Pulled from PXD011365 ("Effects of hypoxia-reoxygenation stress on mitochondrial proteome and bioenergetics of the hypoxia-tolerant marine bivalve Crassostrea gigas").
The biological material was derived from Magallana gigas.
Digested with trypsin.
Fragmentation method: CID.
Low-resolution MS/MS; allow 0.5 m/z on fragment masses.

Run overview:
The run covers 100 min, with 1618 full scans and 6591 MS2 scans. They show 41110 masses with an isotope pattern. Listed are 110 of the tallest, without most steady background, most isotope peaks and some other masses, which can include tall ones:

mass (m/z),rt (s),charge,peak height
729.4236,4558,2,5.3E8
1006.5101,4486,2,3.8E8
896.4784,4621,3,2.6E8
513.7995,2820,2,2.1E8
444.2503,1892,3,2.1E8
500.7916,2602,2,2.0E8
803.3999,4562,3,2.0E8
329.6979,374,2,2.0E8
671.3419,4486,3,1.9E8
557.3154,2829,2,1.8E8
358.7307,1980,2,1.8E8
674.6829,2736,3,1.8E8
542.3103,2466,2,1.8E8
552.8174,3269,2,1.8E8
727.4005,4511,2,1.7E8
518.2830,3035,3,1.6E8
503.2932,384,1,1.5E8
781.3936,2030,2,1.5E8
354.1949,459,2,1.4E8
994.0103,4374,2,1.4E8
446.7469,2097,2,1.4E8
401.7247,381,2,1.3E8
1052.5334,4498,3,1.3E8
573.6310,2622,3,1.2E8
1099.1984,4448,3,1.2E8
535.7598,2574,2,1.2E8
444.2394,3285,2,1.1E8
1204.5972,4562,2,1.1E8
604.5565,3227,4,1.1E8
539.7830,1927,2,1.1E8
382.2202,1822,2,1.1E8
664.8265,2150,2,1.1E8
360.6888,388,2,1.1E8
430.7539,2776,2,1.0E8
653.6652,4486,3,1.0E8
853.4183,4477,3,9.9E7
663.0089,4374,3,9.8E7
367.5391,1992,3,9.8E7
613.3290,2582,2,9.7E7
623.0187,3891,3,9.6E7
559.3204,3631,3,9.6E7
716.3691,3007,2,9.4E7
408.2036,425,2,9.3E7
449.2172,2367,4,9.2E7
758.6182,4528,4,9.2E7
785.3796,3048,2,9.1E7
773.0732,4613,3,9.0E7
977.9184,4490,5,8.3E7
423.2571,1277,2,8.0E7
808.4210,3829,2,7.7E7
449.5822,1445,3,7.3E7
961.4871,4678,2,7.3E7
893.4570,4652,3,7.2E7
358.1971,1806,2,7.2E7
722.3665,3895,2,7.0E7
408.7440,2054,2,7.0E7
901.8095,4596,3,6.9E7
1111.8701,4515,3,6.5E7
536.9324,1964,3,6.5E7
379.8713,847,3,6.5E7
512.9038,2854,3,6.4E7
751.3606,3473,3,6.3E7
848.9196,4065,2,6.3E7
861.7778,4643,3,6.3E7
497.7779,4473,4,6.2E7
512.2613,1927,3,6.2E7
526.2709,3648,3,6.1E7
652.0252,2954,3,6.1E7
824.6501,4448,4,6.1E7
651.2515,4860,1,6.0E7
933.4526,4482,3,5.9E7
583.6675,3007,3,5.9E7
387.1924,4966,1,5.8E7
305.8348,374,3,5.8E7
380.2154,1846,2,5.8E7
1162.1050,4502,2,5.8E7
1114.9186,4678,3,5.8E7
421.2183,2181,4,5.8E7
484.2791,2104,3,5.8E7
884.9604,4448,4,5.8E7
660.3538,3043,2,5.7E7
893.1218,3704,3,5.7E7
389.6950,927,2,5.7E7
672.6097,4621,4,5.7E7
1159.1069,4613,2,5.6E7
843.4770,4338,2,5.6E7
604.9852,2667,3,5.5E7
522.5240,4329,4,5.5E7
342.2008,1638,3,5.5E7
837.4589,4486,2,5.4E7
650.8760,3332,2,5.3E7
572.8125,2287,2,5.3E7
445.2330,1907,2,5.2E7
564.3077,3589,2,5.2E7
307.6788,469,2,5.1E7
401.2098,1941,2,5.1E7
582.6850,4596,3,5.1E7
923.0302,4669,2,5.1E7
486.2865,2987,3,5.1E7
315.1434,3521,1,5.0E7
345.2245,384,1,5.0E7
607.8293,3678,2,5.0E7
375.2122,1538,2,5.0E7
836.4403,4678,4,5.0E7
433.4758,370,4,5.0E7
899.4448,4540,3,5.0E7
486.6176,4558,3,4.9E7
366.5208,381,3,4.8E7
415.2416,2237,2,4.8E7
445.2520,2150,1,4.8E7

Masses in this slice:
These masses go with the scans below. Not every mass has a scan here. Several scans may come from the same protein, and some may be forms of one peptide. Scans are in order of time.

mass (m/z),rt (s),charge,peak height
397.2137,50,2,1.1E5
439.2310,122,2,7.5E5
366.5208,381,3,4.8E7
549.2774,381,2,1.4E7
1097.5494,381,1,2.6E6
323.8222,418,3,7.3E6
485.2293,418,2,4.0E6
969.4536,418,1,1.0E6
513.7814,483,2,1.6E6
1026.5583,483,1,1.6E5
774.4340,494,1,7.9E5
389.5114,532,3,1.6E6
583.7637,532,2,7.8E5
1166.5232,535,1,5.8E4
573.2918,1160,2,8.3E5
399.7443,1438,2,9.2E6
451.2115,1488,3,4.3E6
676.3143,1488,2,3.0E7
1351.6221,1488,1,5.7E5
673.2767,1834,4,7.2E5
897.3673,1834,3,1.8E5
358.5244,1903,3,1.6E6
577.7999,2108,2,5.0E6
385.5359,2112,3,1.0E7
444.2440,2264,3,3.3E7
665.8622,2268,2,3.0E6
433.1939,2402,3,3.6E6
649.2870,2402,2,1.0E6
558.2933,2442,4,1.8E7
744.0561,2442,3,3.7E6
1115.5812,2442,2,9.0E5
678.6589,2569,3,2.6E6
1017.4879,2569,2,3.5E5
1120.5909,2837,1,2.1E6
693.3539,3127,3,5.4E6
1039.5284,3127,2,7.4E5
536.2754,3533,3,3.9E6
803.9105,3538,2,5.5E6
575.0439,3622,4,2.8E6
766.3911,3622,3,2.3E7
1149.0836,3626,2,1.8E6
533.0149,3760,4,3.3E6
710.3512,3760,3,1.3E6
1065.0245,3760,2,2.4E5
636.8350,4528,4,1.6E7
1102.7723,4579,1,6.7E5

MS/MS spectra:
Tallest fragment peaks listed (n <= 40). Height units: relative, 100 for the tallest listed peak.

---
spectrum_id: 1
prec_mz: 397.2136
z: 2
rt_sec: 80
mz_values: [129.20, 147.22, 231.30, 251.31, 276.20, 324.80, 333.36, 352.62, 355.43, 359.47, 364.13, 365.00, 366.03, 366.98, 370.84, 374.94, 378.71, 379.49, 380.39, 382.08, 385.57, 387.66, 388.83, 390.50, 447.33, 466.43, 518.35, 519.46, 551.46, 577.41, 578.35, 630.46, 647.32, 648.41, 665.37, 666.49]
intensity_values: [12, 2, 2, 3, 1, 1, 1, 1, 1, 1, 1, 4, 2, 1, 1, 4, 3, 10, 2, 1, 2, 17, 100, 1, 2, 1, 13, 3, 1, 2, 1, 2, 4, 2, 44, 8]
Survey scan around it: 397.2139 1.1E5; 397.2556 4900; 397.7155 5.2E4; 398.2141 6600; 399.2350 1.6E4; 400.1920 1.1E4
Interpretation: KFAGNEK
ID confidence: 90%
Alternatives: none in contention
From: Methyltransferase FkbM domain-containing protein (A0A8W8MVG8, Magallana gigas)
Marked peaks: y4 = 447.33, y6 = 665.37, y1-H2O = 129.20, y5 or b5 = 518.35, y6 isotope = 666.49

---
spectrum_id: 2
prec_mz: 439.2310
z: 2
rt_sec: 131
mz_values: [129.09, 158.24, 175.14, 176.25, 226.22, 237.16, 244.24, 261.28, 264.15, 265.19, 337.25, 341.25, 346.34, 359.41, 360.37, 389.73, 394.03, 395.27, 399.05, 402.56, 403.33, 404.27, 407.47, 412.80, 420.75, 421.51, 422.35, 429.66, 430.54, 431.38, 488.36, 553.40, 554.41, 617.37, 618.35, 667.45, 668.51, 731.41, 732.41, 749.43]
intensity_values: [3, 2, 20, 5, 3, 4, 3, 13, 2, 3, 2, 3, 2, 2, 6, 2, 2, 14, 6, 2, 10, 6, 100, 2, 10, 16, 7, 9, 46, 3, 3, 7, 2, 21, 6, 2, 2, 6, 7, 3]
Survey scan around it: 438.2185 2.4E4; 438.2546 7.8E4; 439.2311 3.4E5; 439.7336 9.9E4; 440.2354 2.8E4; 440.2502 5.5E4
Interpretation: RLAM[Oxidation]ENK
ID confidence: 50%
Alternatives: none in contention
From: Dihydrolipoamide acetyltransferase component of pyruvate dehydrogenase complex (A0A8W8IKB9, Magallana gigas), if the peptide is right
Marked peaks: y2 = 261.28, b3 = 341.25, b4 = 488.36, b5 = 617.37, b6 = 731.41, y2-NH3 = 244.24, prec-H2O++ = 430.54, b5 isotope = 618.35

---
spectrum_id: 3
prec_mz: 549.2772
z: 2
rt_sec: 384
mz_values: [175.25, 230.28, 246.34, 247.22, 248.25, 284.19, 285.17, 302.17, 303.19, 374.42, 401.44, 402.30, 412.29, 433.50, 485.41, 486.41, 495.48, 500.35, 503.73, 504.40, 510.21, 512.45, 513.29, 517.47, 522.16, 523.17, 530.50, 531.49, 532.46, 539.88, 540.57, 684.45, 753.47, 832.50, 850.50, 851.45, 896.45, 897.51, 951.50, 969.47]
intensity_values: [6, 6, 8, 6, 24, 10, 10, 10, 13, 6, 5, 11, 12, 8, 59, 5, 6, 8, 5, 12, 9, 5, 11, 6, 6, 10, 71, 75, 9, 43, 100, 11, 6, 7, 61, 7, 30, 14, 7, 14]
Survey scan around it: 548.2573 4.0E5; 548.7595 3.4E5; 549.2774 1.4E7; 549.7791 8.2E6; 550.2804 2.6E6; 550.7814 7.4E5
Interpretation: KTDKDFDTK
ID confidence: 99%
Alternatives: none in contention
From: Protein disulfide-isomerase (A0A8W8IB15, Magallana gigas)
Marked peaks: y2 = 248.25, y4 = 510.21, y6 = 753.47, y8 = 969.47, y8++ = 485.41, b7 = 850.50, b7-H2O = 832.50, prec-H2O++ = 540.57

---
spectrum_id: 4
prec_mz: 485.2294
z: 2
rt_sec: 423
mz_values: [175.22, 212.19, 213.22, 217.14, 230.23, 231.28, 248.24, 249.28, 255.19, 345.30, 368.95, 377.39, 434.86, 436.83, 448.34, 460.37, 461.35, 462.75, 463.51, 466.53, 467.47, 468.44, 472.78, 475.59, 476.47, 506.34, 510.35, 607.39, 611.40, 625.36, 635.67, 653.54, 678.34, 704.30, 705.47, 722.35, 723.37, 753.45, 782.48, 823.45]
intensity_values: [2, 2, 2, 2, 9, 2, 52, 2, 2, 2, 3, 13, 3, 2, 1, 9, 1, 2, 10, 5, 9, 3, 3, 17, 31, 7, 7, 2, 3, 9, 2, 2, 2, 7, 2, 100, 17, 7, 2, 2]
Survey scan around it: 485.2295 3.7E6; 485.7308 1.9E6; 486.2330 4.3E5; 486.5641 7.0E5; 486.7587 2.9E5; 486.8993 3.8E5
Against scan 3, this peptide measures about 128.10 Da lighter. Shared peaks include scan 3's y2, y4 and y6. Shifted by that mass: scan 3's b7 to 722.35 (b6 here).
Interpretation: TDKDFDTK
ID confidence: 99%
Alternatives: none in contention
From: Protein disulfide-isomerase (A0A8W8IB15, Magallana gigas)
Marked peaks: y2 = 248.24, y4 = 510.35, y5 = 625.36, y6 = 753.45, y6++ = 377.39, y7++ = 434.86, b4 = 460.37, b6 = 722.35, b7 = 823.45, y2-H2O = 230.23, b6-H2O = 704.30, prec-H2O++ = 476.47, b4 isotope = 461.35, b6 isotope = 723.37

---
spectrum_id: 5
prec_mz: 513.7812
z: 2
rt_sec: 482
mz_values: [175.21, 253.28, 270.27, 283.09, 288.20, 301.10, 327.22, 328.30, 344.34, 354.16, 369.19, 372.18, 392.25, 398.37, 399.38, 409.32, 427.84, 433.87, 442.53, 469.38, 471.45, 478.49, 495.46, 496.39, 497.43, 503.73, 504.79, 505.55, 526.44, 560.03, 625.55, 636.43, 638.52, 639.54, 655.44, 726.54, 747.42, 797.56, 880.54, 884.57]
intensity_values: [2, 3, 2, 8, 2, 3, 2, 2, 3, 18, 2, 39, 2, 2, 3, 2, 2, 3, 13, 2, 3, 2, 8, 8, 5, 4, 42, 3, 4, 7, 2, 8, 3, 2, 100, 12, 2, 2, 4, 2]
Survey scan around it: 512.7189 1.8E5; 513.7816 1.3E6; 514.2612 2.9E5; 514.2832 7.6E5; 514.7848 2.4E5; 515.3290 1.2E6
Interpretation: AASAAPSPVQK
ID confidence: 99%
Alternatives: none in contention
From: a variant or close relative of Dihydrolipoamide acetyltransferase component of pyruvate dehydrogenase complex (A0A8W8IKB9, Magallana gigas)
Marked peaks: y4 = 471.45, y6 = 655.44, y7 = 726.54, y8++ = 399.38, y9 = 884.57, b4 = 301.10, b5 = 372.18, b6 = 469.38, b10 = 880.54, y6-NH3 = 638.52, b4-H2O = 283.09, b5-H2O = 354.16, a5 = 344.34, prec-H2O++ = 504.79

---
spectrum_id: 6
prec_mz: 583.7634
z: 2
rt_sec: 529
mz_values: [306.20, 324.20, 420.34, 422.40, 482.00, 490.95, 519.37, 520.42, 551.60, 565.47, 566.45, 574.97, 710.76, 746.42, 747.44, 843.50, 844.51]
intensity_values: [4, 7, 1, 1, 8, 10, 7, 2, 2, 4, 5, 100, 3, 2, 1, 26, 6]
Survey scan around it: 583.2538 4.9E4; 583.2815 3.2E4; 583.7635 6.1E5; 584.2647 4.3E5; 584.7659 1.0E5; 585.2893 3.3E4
Interpretation: EGHPYYASSR
ID confidence: 99%
Alternatives: none in contention
From: methylcrotonoyl-CoA carboxylase (A0A8W8P480, Magallana gigas)
Marked peaks: y4 = 420.34, y7 = 843.50, y8++ = 490.95, y9++ = 519.37, b3 = 324.20, b6 = 747.44, y5-H2O = 565.47, y8-H2O++ = 482.00, b3-H2O = 306.20, prec-H2O++ = 574.97, y7 isotope = 844.51

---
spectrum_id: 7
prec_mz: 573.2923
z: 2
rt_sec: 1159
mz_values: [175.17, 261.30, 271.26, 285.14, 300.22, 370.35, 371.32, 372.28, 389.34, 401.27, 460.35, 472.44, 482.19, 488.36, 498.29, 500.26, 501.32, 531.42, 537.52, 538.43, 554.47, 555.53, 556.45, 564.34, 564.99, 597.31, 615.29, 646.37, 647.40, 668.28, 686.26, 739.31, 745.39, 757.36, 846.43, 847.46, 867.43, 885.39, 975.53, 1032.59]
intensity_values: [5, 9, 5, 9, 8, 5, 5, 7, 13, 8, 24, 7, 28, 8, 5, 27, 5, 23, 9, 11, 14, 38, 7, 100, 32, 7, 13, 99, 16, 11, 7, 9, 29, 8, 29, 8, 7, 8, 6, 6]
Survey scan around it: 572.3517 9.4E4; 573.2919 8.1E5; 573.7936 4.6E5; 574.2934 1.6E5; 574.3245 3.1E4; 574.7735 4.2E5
Interpretation: LGETVDAAQNK
ID confidence: 99%
Alternatives: none in contention
From: Adipophilin (CGI_10003372, K1PJC1, Magallana gigas)
Marked peaks: y2 = 261.30, y3 = 389.34, y4 = 460.35, y5 = 531.42, y6 = 646.37, y7 = 745.39, y8 = 846.43, y9 = 975.53, y9++ = 488.36, y10 = 1032.59, b3 = 300.22, b4 = 401.27, b5 = 500.26, b6 = 615.29, b7 = 686.26, b8 = 757.36, b9 = 885.39, y3-NH3 = 372.28, b5-H2O = 482.19, b6-H2O = 597.31, b7-H2O = 668.28, b8-H2O = 739.31, b9-H2O = 867.43, a5 = 472.44, prec-H2O++ = 564.34, b5 isotope = 501.32, y6 isotope = 647.40, y8 isotope = 847.46

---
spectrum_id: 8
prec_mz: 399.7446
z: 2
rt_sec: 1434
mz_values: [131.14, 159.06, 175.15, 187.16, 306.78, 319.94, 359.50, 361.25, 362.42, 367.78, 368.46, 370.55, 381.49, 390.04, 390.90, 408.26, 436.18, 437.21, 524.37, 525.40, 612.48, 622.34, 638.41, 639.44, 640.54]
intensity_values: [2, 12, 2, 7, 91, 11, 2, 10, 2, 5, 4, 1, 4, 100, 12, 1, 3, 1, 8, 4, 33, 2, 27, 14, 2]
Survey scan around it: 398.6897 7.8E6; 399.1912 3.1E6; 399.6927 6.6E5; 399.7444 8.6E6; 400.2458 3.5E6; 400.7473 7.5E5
Interpretation: SVPIQVR
ID confidence: 60%
Alternatives: EGPLKVR [20%]
From: Ig-like domain-containing protein (A0A8W8MCK3, Magallana gigas), if the peptide is right
Marked peaks (best match): y1 = 175.15, y5 = 612.48, y5++ = 306.78, b2 = 187.16, a2 = 159.06

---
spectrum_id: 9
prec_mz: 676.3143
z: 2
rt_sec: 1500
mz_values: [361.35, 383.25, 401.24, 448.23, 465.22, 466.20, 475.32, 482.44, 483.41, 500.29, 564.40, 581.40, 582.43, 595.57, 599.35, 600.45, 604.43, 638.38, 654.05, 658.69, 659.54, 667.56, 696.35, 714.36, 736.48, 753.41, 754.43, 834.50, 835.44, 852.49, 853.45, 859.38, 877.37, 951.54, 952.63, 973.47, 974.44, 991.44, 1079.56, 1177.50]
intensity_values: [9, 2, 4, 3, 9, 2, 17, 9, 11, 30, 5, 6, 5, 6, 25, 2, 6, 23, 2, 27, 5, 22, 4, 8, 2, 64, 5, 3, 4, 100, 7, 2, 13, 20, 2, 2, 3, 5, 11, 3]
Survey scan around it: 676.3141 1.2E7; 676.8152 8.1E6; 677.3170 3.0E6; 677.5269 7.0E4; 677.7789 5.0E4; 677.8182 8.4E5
Interpretation: GSQQVVDYNGER
ID confidence: 99%
Alternatives: none in contention
From: Protein disulfide-isomerase (A0A8W8IB15, Magallana gigas)
Marked peaks: y3 = 361.35, y4 = 475.32, y5 = 638.38, y6 = 753.41, y7 = 852.49, y8 = 951.54, y9 = 1079.56, y10++ = 604.43, b4 = 401.24, b5 = 500.29, b6 = 599.35, b7 = 714.36, b8 = 877.37, b9 = 991.44, b11 = 1177.50, y6-NH3 = 736.48, y7-H2O = 834.50, y7-NH3 = 835.44, b4-H2O = 383.25, b5-H2O = 482.44, b5-NH3 = 483.41, b6-H2O = 581.40, b7-H2O = 696.35, b8-H2O = 859.38, b9-H2O = 973.47, b9-NH3 = 974.44, prec-H2O++ = 667.56, b6 isotope = 600.45, y6 isotope = 754.43, y7 isotope = 853.45, y8 isotope = 952.63

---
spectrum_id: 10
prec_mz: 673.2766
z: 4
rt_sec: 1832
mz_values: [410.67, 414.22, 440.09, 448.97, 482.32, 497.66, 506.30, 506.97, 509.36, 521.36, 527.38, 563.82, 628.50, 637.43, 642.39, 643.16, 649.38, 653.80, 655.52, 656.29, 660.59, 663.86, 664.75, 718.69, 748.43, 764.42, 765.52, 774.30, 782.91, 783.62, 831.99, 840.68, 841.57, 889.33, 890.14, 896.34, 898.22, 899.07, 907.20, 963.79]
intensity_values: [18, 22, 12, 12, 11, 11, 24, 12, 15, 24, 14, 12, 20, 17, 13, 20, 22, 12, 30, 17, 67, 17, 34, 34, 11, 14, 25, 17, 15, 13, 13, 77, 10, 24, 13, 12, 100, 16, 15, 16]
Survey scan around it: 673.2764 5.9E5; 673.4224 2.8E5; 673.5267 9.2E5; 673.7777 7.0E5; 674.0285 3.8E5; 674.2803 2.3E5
Interpretation: YSRDENMDDEEKWNNDQSASEK
ID confidence: 90%
Alternatives: none in contention
From: Methyltransferase FkbM domain-containing protein (A0A8W8MVG8, Magallana gigas)
Marked peaks: y5 = 521.36, y6 = 649.38, y7 = 764.42, y11++ = 653.80, y12++ = 718.69, y13++ = 782.91, y14++ = 840.68, y15++ = 898.22, b6 = 765.52, b7 = 896.34, b7++ = 448.97, b8++ = 506.30, b9++ = 563.82, b10++ = 628.50, b14++ = 907.20, y16++ or b15++ = 963.79

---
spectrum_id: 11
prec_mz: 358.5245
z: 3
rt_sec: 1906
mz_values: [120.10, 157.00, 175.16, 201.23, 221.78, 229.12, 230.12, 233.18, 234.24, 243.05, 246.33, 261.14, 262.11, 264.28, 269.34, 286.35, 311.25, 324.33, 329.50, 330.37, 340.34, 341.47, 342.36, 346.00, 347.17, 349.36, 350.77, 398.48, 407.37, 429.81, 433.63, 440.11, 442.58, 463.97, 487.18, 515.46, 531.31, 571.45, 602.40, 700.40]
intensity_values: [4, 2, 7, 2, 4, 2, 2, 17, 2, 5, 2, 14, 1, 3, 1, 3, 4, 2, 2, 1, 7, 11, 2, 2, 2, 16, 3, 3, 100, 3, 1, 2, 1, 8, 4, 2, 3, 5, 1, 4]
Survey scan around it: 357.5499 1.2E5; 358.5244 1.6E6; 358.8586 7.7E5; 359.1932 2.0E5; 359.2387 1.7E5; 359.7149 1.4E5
Interpretation: FLIEEAHSK
ID confidence: 99%
Alternatives: none in contention
From: Cilia- and flagella-associated protein 52 (CGI_10026256, K1RDT2, Magallana gigas)
Marked peaks: y4++ = 221.78, y5 = 571.45, y5++ = 286.35, y6 = 700.40, y6++ = 350.77, y7++ = 407.37, y8++ = 463.97, b2 = 261.14, a2 = 233.18

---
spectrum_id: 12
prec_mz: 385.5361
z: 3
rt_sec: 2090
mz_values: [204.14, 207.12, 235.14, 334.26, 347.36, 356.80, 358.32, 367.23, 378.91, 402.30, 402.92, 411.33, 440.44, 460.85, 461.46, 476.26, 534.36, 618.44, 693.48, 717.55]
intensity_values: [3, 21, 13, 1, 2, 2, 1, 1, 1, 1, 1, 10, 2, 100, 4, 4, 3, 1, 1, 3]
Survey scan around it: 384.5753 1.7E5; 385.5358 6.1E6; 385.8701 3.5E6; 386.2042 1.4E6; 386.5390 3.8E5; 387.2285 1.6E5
Interpretation: SFVQAFRDGK
ID confidence: 99%
Alternatives: none in contention
From: Protein disulfide-isomerase (A0A8W8IB15, Magallana gigas)
Marked peaks: y2 = 204.14, y7++ = 411.33, y8++ = 460.85, y9++ = 534.36, b2 = 235.14, b8++ = 476.26, a2 = 207.12

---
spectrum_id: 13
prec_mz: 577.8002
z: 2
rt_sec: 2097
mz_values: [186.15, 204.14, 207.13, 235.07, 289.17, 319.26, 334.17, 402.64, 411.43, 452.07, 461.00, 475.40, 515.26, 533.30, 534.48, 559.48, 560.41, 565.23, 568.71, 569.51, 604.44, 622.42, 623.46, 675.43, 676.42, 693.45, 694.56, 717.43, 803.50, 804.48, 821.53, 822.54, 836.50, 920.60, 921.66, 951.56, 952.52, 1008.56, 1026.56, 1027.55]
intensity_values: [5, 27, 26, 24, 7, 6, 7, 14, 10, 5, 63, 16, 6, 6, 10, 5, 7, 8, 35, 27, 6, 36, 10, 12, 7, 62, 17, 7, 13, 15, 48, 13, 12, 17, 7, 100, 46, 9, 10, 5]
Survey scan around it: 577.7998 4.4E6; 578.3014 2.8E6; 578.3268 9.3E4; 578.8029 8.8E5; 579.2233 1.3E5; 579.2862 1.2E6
Same neutral mass as scan 12, at another charge and at about the same time. Recurring here: that scan's b2, y2, y7++, y8++ and y9++.
Interpretation: SFVQAFRDGK
ID confidence: 99%
Alternatives: none in contention
From: Protein disulfide-isomerase (A0A8W8IB15, Magallana gigas)
Marked peaks: y2 = 204.14, y3 = 319.26, y4 = 475.40, y5 = 622.42, y6 = 693.45, y7 = 821.53, y7++ = 411.43, y8 = 920.60, y8++ = 461.00, y9++ = 534.48, b2 = 235.07, b3 = 334.17, b5 = 533.30, b7 = 836.50, b8 = 951.56, b9 = 1008.56, y2-H2O = 186.15, y5-H2O = 604.44, y6-H2O = 675.43, y7-H2O = 803.50, y7-NH3 = 804.48, b5-H2O = 515.26, a2 = 207.13, prec-H2O++ = 568.71, y5 isotope = 623.46, y6 isotope = 694.56, y7 isotope = 822.54, y8 isotope = 921.66, b8 isotope = 952.52

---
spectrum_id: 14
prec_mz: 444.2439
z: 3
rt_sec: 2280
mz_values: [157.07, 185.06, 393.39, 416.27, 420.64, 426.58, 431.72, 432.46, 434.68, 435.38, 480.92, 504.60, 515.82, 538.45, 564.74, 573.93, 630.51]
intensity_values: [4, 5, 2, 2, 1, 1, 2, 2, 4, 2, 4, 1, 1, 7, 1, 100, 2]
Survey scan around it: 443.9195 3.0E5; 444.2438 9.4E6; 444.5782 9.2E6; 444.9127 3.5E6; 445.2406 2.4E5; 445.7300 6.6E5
Interpretation: ALADEGSEIKLGK
ID confidence: 99%
Alternatives: none in contention
From: Protein disulfide-isomerase (A0A8W8IB15, Magallana gigas)
Marked peaks: y9++ = 480.92, y10++ = 538.45, y11++ = 573.93, b2 = 185.06, b9-H2O++ = 434.68, a2 = 157.07

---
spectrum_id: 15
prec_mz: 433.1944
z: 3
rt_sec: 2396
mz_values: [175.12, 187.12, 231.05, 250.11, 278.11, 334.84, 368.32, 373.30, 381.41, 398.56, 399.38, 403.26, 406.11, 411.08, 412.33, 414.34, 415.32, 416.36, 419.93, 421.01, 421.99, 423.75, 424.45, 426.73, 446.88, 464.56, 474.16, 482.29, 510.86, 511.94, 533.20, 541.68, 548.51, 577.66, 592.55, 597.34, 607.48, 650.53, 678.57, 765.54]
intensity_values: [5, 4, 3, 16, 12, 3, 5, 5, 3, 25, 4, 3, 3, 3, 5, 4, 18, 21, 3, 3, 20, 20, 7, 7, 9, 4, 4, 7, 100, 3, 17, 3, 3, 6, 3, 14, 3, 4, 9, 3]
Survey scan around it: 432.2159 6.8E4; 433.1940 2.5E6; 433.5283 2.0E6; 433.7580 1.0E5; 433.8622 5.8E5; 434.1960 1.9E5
Interpretation: NYGAFFGGDHGR
ID confidence: 99%
Alternatives: none in contention
From: Methyltransferase FkbM domain-containing protein (A0A8W8MVG8, Magallana gigas)
Marked peaks: y1 = 175.12, y7++ = 373.30, y8++ = 446.88, y9++ = 482.29, y10++ = 510.86, y11++ = 592.55, b2 = 278.11, b4 = 406.11, b8-H2O++ = 398.56, a2 = 250.11

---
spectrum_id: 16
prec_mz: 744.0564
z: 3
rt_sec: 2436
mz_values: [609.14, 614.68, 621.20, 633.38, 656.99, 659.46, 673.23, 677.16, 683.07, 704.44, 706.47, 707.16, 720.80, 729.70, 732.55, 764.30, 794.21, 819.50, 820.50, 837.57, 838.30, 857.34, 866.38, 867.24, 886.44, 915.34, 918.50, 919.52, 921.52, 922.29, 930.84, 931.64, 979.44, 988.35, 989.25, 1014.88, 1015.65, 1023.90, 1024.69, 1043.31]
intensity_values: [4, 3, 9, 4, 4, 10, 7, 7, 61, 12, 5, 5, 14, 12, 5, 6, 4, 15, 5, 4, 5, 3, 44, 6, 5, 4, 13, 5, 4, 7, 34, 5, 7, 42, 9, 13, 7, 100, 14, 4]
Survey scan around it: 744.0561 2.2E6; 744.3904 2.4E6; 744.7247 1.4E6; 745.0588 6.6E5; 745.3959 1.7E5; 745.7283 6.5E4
Against scan 14, the neutral mass is about 899.44 Da heavier. Shifted by that mass, divided by the ion's charge: scan 14's y9++ to 930.84 (y17++ here), y10++ to 988.35 (y18++ here), y11++ to 1023.90 (y19++ here).
Interpretation: ALADEGSEIKLGKVDATEQQK
ID confidence: 99%
Alternatives: none in contention
From: Protein disulfide-isomerase (A0A8W8IB15, Magallana gigas)
Marked peaks: y5 = 633.38, y6 = 704.44, y7 = 819.50, y8 = 918.50, y11++ = 609.14, y13++ = 729.70, y14++ = 794.21, y15++ = 837.57, y16++ = 866.38, y17++ = 930.84, y18++ = 988.35, y18+++ = 659.46, y19++ = 1023.90, y19+++ = 683.07, b9 = 886.44, b13++ = 656.99, b14++ = 706.47, y20+++ or y13-H2O++ = 720.80, y7 isotope = 820.50, y8 isotope = 919.52

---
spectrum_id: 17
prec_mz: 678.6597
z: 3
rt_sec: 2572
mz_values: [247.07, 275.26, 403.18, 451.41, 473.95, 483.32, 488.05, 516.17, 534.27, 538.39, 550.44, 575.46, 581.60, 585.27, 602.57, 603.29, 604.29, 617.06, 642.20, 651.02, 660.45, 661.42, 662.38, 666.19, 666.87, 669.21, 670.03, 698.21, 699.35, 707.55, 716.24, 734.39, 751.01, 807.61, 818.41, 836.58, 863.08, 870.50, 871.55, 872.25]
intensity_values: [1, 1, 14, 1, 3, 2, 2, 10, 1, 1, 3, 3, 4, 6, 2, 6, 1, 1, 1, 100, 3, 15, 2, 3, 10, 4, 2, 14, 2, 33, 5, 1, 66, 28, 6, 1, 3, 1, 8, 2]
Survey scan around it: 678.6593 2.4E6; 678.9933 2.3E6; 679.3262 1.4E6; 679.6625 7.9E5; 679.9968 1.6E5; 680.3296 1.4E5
Interpretation: EYQLSIPQEKPDSEENK
ID confidence: 99%
Alternatives: none in contention
From: Ig-like domain-containing protein (A0A8W8MCK3, Magallana gigas)
Marked peaks: y7 = 818.41, y8++ = 473.95, y11++ = 651.02, y12++ = 707.55, y13++ = 751.01, y14++ = 807.61, y15++ = 871.55, y12-H2O++ = 698.21, b3-H2O = 403.18, b4-H2O = 516.17, b5-H2O = 603.29, b5-H2O isotope = 604.29

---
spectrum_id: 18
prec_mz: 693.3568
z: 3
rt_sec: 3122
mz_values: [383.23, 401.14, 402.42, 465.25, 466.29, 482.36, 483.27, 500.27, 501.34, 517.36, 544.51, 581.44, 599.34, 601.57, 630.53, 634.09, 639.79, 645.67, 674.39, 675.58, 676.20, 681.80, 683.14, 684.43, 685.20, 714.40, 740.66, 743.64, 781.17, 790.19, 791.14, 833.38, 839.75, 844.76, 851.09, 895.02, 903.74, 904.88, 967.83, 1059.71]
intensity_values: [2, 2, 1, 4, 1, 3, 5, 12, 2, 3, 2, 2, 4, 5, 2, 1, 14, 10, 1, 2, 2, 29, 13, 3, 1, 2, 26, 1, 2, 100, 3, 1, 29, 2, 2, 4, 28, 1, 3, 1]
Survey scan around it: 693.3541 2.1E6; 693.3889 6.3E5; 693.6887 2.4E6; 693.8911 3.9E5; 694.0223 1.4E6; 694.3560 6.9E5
Against scan 9, this peptide measures about 726.43 Da heavier. The peaks in common include scan 9's b4, b5 and b6. Shifted by that mass, divided by the ion's charge: that scan's y10++ to 967.83 (y17++ here).
Interpretation: GSQQVVDYNGERTLEALAK
ID confidence: 99%
Alternatives: none in contention
From: Protein disulfide-isomerase (A0A8W8IB15, Magallana gigas)
Marked peaks: y10++ = 544.51, y11++ = 601.57, y12++ = 683.14, y13++ = 740.66, y14++ = 790.19, y15++ = 839.75, y16++ = 903.74, y17++ = 967.83, y17+++ = 645.67, b4 = 401.14, b5 = 500.27, b6 = 599.34, b5-H2O = 482.36, b5-NH3 = 483.27, y17-H2O+++ or y17-NH3+++ = 639.79, b5 isotope = 501.34

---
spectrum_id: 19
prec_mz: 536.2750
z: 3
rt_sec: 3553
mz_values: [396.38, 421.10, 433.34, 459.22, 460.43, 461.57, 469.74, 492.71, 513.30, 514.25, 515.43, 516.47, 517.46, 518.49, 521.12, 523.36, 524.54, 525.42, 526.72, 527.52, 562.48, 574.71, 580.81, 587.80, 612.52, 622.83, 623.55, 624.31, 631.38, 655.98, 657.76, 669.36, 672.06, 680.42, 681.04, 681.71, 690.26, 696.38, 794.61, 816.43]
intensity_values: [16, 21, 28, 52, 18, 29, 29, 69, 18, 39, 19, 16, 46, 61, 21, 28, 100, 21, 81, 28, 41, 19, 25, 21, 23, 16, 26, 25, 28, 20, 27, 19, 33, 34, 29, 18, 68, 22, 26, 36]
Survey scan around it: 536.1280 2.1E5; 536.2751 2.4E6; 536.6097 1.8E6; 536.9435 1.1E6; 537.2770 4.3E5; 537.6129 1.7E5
Interpretation: LPMVVEFTQESAQK
ID confidence: 90%
Alternatives: none in contention
From: Protein disulfide-isomerase (A0A8W8IB15, Magallana gigas)
Marked peaks: y4 = 433.34, y5 = 562.48, y6 = 690.26, y7++ = 396.38, y8++ = 469.74, b6 = 669.36, b7 = 816.43, b8++ = 459.22, b9++ = 523.36, b10++ = 587.80, b11++ = 631.38

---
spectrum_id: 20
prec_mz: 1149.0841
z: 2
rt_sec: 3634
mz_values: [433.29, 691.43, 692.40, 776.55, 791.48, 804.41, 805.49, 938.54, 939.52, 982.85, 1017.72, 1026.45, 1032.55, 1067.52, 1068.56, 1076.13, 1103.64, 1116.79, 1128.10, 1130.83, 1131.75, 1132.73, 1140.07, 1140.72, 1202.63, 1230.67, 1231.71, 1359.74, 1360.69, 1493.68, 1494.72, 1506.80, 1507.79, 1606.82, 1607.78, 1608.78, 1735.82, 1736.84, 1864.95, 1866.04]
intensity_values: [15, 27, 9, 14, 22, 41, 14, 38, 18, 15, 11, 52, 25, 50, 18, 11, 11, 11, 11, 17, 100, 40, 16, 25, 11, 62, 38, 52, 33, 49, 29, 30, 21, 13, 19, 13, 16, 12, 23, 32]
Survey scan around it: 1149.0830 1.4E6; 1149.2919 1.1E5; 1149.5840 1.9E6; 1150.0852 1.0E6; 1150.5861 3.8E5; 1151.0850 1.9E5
Against scan 19, this peptide measures about 690.35 Da heavier. Shared peaks include scan 19's y4. Shifted by that mass: that scan's b6 to 1359.74 (b12 here), b7 to 1506.80 (b13 here).
Interpretation: FVSSNRLPMVVEFTQESAQK
ID confidence: 99%
Alternatives: none in contention
From: Protein disulfide-isomerase (A0A8W8IB15, Magallana gigas)
Marked peaks: y4 = 433.29, y7 = 791.48, y8 = 938.54, y9 = 1067.52, y13 = 1493.68, y14 = 1606.82, y17++ = 982.85, y18++ = 1026.45, b6 = 691.43, b7 = 804.41, b9 = 1032.55, b10 = 1131.75, b11 = 1230.67, b12 = 1359.74, b13 = 1506.80, b14 = 1607.78, b15 = 1735.82, b16 = 1864.95, a7 = 776.55, a10 = 1103.64, a11 = 1202.63, prec-H2O++ = 1140.07, b6 isotope = 692.40, b7 isotope = 805.49, y8 isotope = 939.52, y9 isotope = 1068.56, b10 isotope = 1132.73, b11 isotope = 1231.71, b12 isotope = 1360.69, y13 isotope = 1494.72, b13 isotope = 1507.79, b14 isotope = 1608.78, b15 isotope = 1736.84, b16 isotope = 1866.04

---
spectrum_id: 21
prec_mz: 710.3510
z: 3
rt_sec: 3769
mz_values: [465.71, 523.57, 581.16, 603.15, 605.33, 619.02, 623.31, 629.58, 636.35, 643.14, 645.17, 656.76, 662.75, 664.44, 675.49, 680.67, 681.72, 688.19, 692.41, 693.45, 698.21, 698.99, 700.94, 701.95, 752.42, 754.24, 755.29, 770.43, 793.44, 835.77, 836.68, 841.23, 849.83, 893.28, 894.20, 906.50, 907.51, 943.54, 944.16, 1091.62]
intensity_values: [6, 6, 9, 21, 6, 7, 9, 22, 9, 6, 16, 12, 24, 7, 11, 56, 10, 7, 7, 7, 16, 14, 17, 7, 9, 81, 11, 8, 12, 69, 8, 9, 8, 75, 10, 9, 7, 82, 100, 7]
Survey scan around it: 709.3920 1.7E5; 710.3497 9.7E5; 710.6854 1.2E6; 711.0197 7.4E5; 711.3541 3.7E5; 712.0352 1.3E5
Interpretation: SGVTDYFAQDDIHALHLAR
ID confidence: 99%
Alternatives: none in contention
From: methylcrotonoyl-CoA carboxylase (A0A8W8P480, Magallana gigas)
Marked peaks: y9++ = 523.57, y10++ = 581.16, y11++ = 645.17, y13++ = 754.24, y14++ = 835.77, y15++ = 893.28, y16++ = 943.54, y16+++ = 629.58, y17+++ = 662.75, b6 = 623.31, b7 = 770.43, b8 = 841.23, b6-H2O = 605.33, y12++ or y6 = 680.67

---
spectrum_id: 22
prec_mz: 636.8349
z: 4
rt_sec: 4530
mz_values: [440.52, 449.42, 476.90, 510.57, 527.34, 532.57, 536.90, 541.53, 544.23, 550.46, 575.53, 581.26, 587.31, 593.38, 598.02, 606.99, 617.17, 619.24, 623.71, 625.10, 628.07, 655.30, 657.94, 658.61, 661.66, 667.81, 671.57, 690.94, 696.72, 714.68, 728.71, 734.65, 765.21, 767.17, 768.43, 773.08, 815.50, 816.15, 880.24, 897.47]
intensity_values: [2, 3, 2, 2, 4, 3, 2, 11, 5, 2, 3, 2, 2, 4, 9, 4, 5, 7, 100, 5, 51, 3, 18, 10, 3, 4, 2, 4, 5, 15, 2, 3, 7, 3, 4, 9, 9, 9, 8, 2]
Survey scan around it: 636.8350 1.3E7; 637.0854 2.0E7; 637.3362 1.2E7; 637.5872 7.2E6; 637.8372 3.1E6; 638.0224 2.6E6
Interpretation: EVDNSKIETTLEILQVTAEHFK
ID confidence: 99%
Alternatives: none in contention
From: Ig-like domain-containing protein (A0A8W8MCK3, Magallana gigas)
Marked peaks: y11++ = 657.94, y12++ = 714.68, y14++ = 815.50, y15++ = 880.24, y20+++ = 773.08, b6-H2O = 655.30, b7-H2O = 768.43, b8-H2O = 897.47

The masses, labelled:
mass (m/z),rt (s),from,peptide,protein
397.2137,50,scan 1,KFAGNEK,Methyltransferase FkbM domain-containing protein (A0A8W8MVG8)
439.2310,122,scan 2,RLAM[Oxidation]ENK (only a guess),"Dihydrolipoamide acetyltransferase component of pyruvate dehydrogenase complex (A0A8W8IKB9), if the peptide is right"
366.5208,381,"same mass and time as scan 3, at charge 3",KTDKDFDTK,Protein disulfide-isomerase (A0A8W8IB15)
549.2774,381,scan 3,KTDKDFDTK,Protein disulfide-isomerase (A0A8W8IB15)
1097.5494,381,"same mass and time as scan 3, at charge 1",KTDKDFDTK,Protein disulfide-isomerase (A0A8W8IB15)
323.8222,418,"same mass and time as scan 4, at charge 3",TDKDFDTK,Protein disulfide-isomerase (A0A8W8IB15)
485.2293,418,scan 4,TDKDFDTK,Protein disulfide-isomerase (A0A8W8IB15)
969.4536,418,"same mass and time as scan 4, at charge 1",TDKDFDTK,Protein disulfide-isomerase (A0A8W8IB15)
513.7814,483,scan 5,AASAAPSPVQK,a variant or close relative of Dihydrolipoamide acetyltransferase component of pyruvate dehydrogenase complex (A0A8W8IKB9)
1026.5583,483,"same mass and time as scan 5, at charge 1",AASAAPSPVQK,a variant or close relative of Dihydrolipoamide acetyltransferase component of pyruvate dehydrogenase complex (A0A8W8IKB9)
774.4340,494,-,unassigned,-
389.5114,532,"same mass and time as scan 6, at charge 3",EGHPYYASSR,methylcrotonoyl-CoA carboxylase (A0A8W8P480)
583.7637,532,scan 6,EGHPYYASSR,methylcrotonoyl-CoA carboxylase (A0A8W8P480)
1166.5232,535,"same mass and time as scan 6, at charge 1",EGHPYYASSR,methylcrotonoyl-CoA carboxylase (A0A8W8P480)
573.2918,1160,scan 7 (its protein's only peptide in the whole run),LGETVDAAQNK,Adipophilin (K1PJC1) (rests on one peptide)
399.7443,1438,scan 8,SVPIQVR (uncertain),"Ig-like domain-containing protein (A0A8W8MCK3), if the peptide is right"
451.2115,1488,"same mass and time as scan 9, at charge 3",GSQQVVDYNGER,Protein disulfide-isomerase (A0A8W8IB15)
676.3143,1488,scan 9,GSQQVVDYNGER,Protein disulfide-isomerase (A0A8W8IB15)
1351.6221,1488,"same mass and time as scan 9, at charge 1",GSQQVVDYNGER,Protein disulfide-isomerase (A0A8W8IB15)
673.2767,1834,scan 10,YSRDENMDDEEKWNNDQSASEK,Methyltransferase FkbM domain-containing protein (A0A8W8MVG8)
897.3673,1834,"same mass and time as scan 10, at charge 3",YSRDENMDDEEKWNNDQSASEK,Methyltransferase FkbM domain-containing protein (A0A8W8MVG8)
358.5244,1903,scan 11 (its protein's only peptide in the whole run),FLIEEAHSK,Cilia- and flagella-associated protein 52 (K1RDT2) (rests on one peptide)
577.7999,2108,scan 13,SFVQAFRDGK,Protein disulfide-isomerase (A0A8W8IB15)
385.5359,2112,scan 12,SFVQAFRDGK,Protein disulfide-isomerase (A0A8W8IB15)
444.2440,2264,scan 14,ALADEGSEIKLGK,Protein disulfide-isomerase (A0A8W8IB15)
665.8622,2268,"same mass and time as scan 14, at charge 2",ALADEGSEIKLGK,Protein disulfide-isomerase (A0A8W8IB15)
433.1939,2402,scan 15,NYGAFFGGDHGR,Methyltransferase FkbM domain-containing protein (A0A8W8MVG8)
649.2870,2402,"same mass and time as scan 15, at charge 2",NYGAFFGGDHGR,Methyltransferase FkbM domain-containing protein (A0A8W8MVG8)
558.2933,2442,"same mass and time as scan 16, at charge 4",ALADEGSEIKLGKVDATEQQK,Protein disulfide-isomerase (A0A8W8IB15)
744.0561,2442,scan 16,ALADEGSEIKLGKVDATEQQK,Protein disulfide-isomerase (A0A8W8IB15)
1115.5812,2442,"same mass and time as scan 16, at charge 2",ALADEGSEIKLGKVDATEQQK,Protein disulfide-isomerase (A0A8W8IB15)
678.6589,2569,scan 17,EYQLSIPQEKPDSEENK,Ig-like domain-containing protein (A0A8W8MCK3)
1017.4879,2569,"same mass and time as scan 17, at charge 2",EYQLSIPQEKPDSEENK,Ig-like domain-containing protein (A0A8W8MCK3)
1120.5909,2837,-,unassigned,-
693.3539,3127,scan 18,GSQQVVDYNGERTLEALAK,Protein disulfide-isomerase (A0A8W8IB15)
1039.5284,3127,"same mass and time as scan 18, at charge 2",GSQQVVDYNGERTLEALAK,Protein disulfide-isomerase (A0A8W8IB15)
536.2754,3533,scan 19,LPMVVEFTQESAQK,Protein disulfide-isomerase (A0A8W8IB15)
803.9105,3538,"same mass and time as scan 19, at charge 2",LPMVVEFTQESAQK,Protein disulfide-isomerase (A0A8W8IB15)
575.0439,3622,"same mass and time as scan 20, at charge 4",FVSSNRLPMVVEFTQESAQK,Protein disulfide-isomerase (A0A8W8IB15)
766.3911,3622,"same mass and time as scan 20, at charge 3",FVSSNRLPMVVEFTQESAQK,Protein disulfide-isomerase (A0A8W8IB15)
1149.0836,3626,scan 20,FVSSNRLPMVVEFTQESAQK,Protein disulfide-isomerase (A0A8W8IB15)
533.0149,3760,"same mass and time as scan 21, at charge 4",SGVTDYFAQDDIHALHLAR,methylcrotonoyl-CoA carboxylase (A0A8W8P480)
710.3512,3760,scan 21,SGVTDYFAQDDIHALHLAR,methylcrotonoyl-CoA carboxylase (A0A8W8P480)
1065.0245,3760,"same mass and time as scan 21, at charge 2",SGVTDYFAQDDIHALHLAR,methylcrotonoyl-CoA carboxylase (A0A8W8P480)
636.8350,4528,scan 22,EVDNSKIETTLEILQVTAEHFK,Ig-like domain-containing protein (A0A8W8MCK3)
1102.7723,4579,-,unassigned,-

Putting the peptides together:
- Scans 1, 10 and 15: 3 peptides of Methyltransferase FkbM domain-containing protein (A0A8W8MVG8, Magallana gigas). These scans cover residues 62-83, 170-181 and 237-243 of its 378 residues.
- Scans 3, 4, 9, 12, 13, 14, 16, 18, 19 and 20: 9 peptides of Protein disulfide-isomerase (A0A8W8IB15, Magallana gigas). These scans cover residues 67-87, 223-242, 258-266, 336-345 and 444-462 of its 495 residues.
- Scans 6 and 21: 2 peptides of methylcrotonoyl-CoA carboxylase (A0A8W8P480, Magallana gigas). These scans cover residues 268-286 and 514-523 of its 561 residues.
- Scans 17 and 22: 2 peptides of Ig-like domain-containing protein (A0A8W8MCK3, Magallana gigas). These scans cover residues 319-340 and 356-372 of its 396 residues. Scan 8 may belong here too.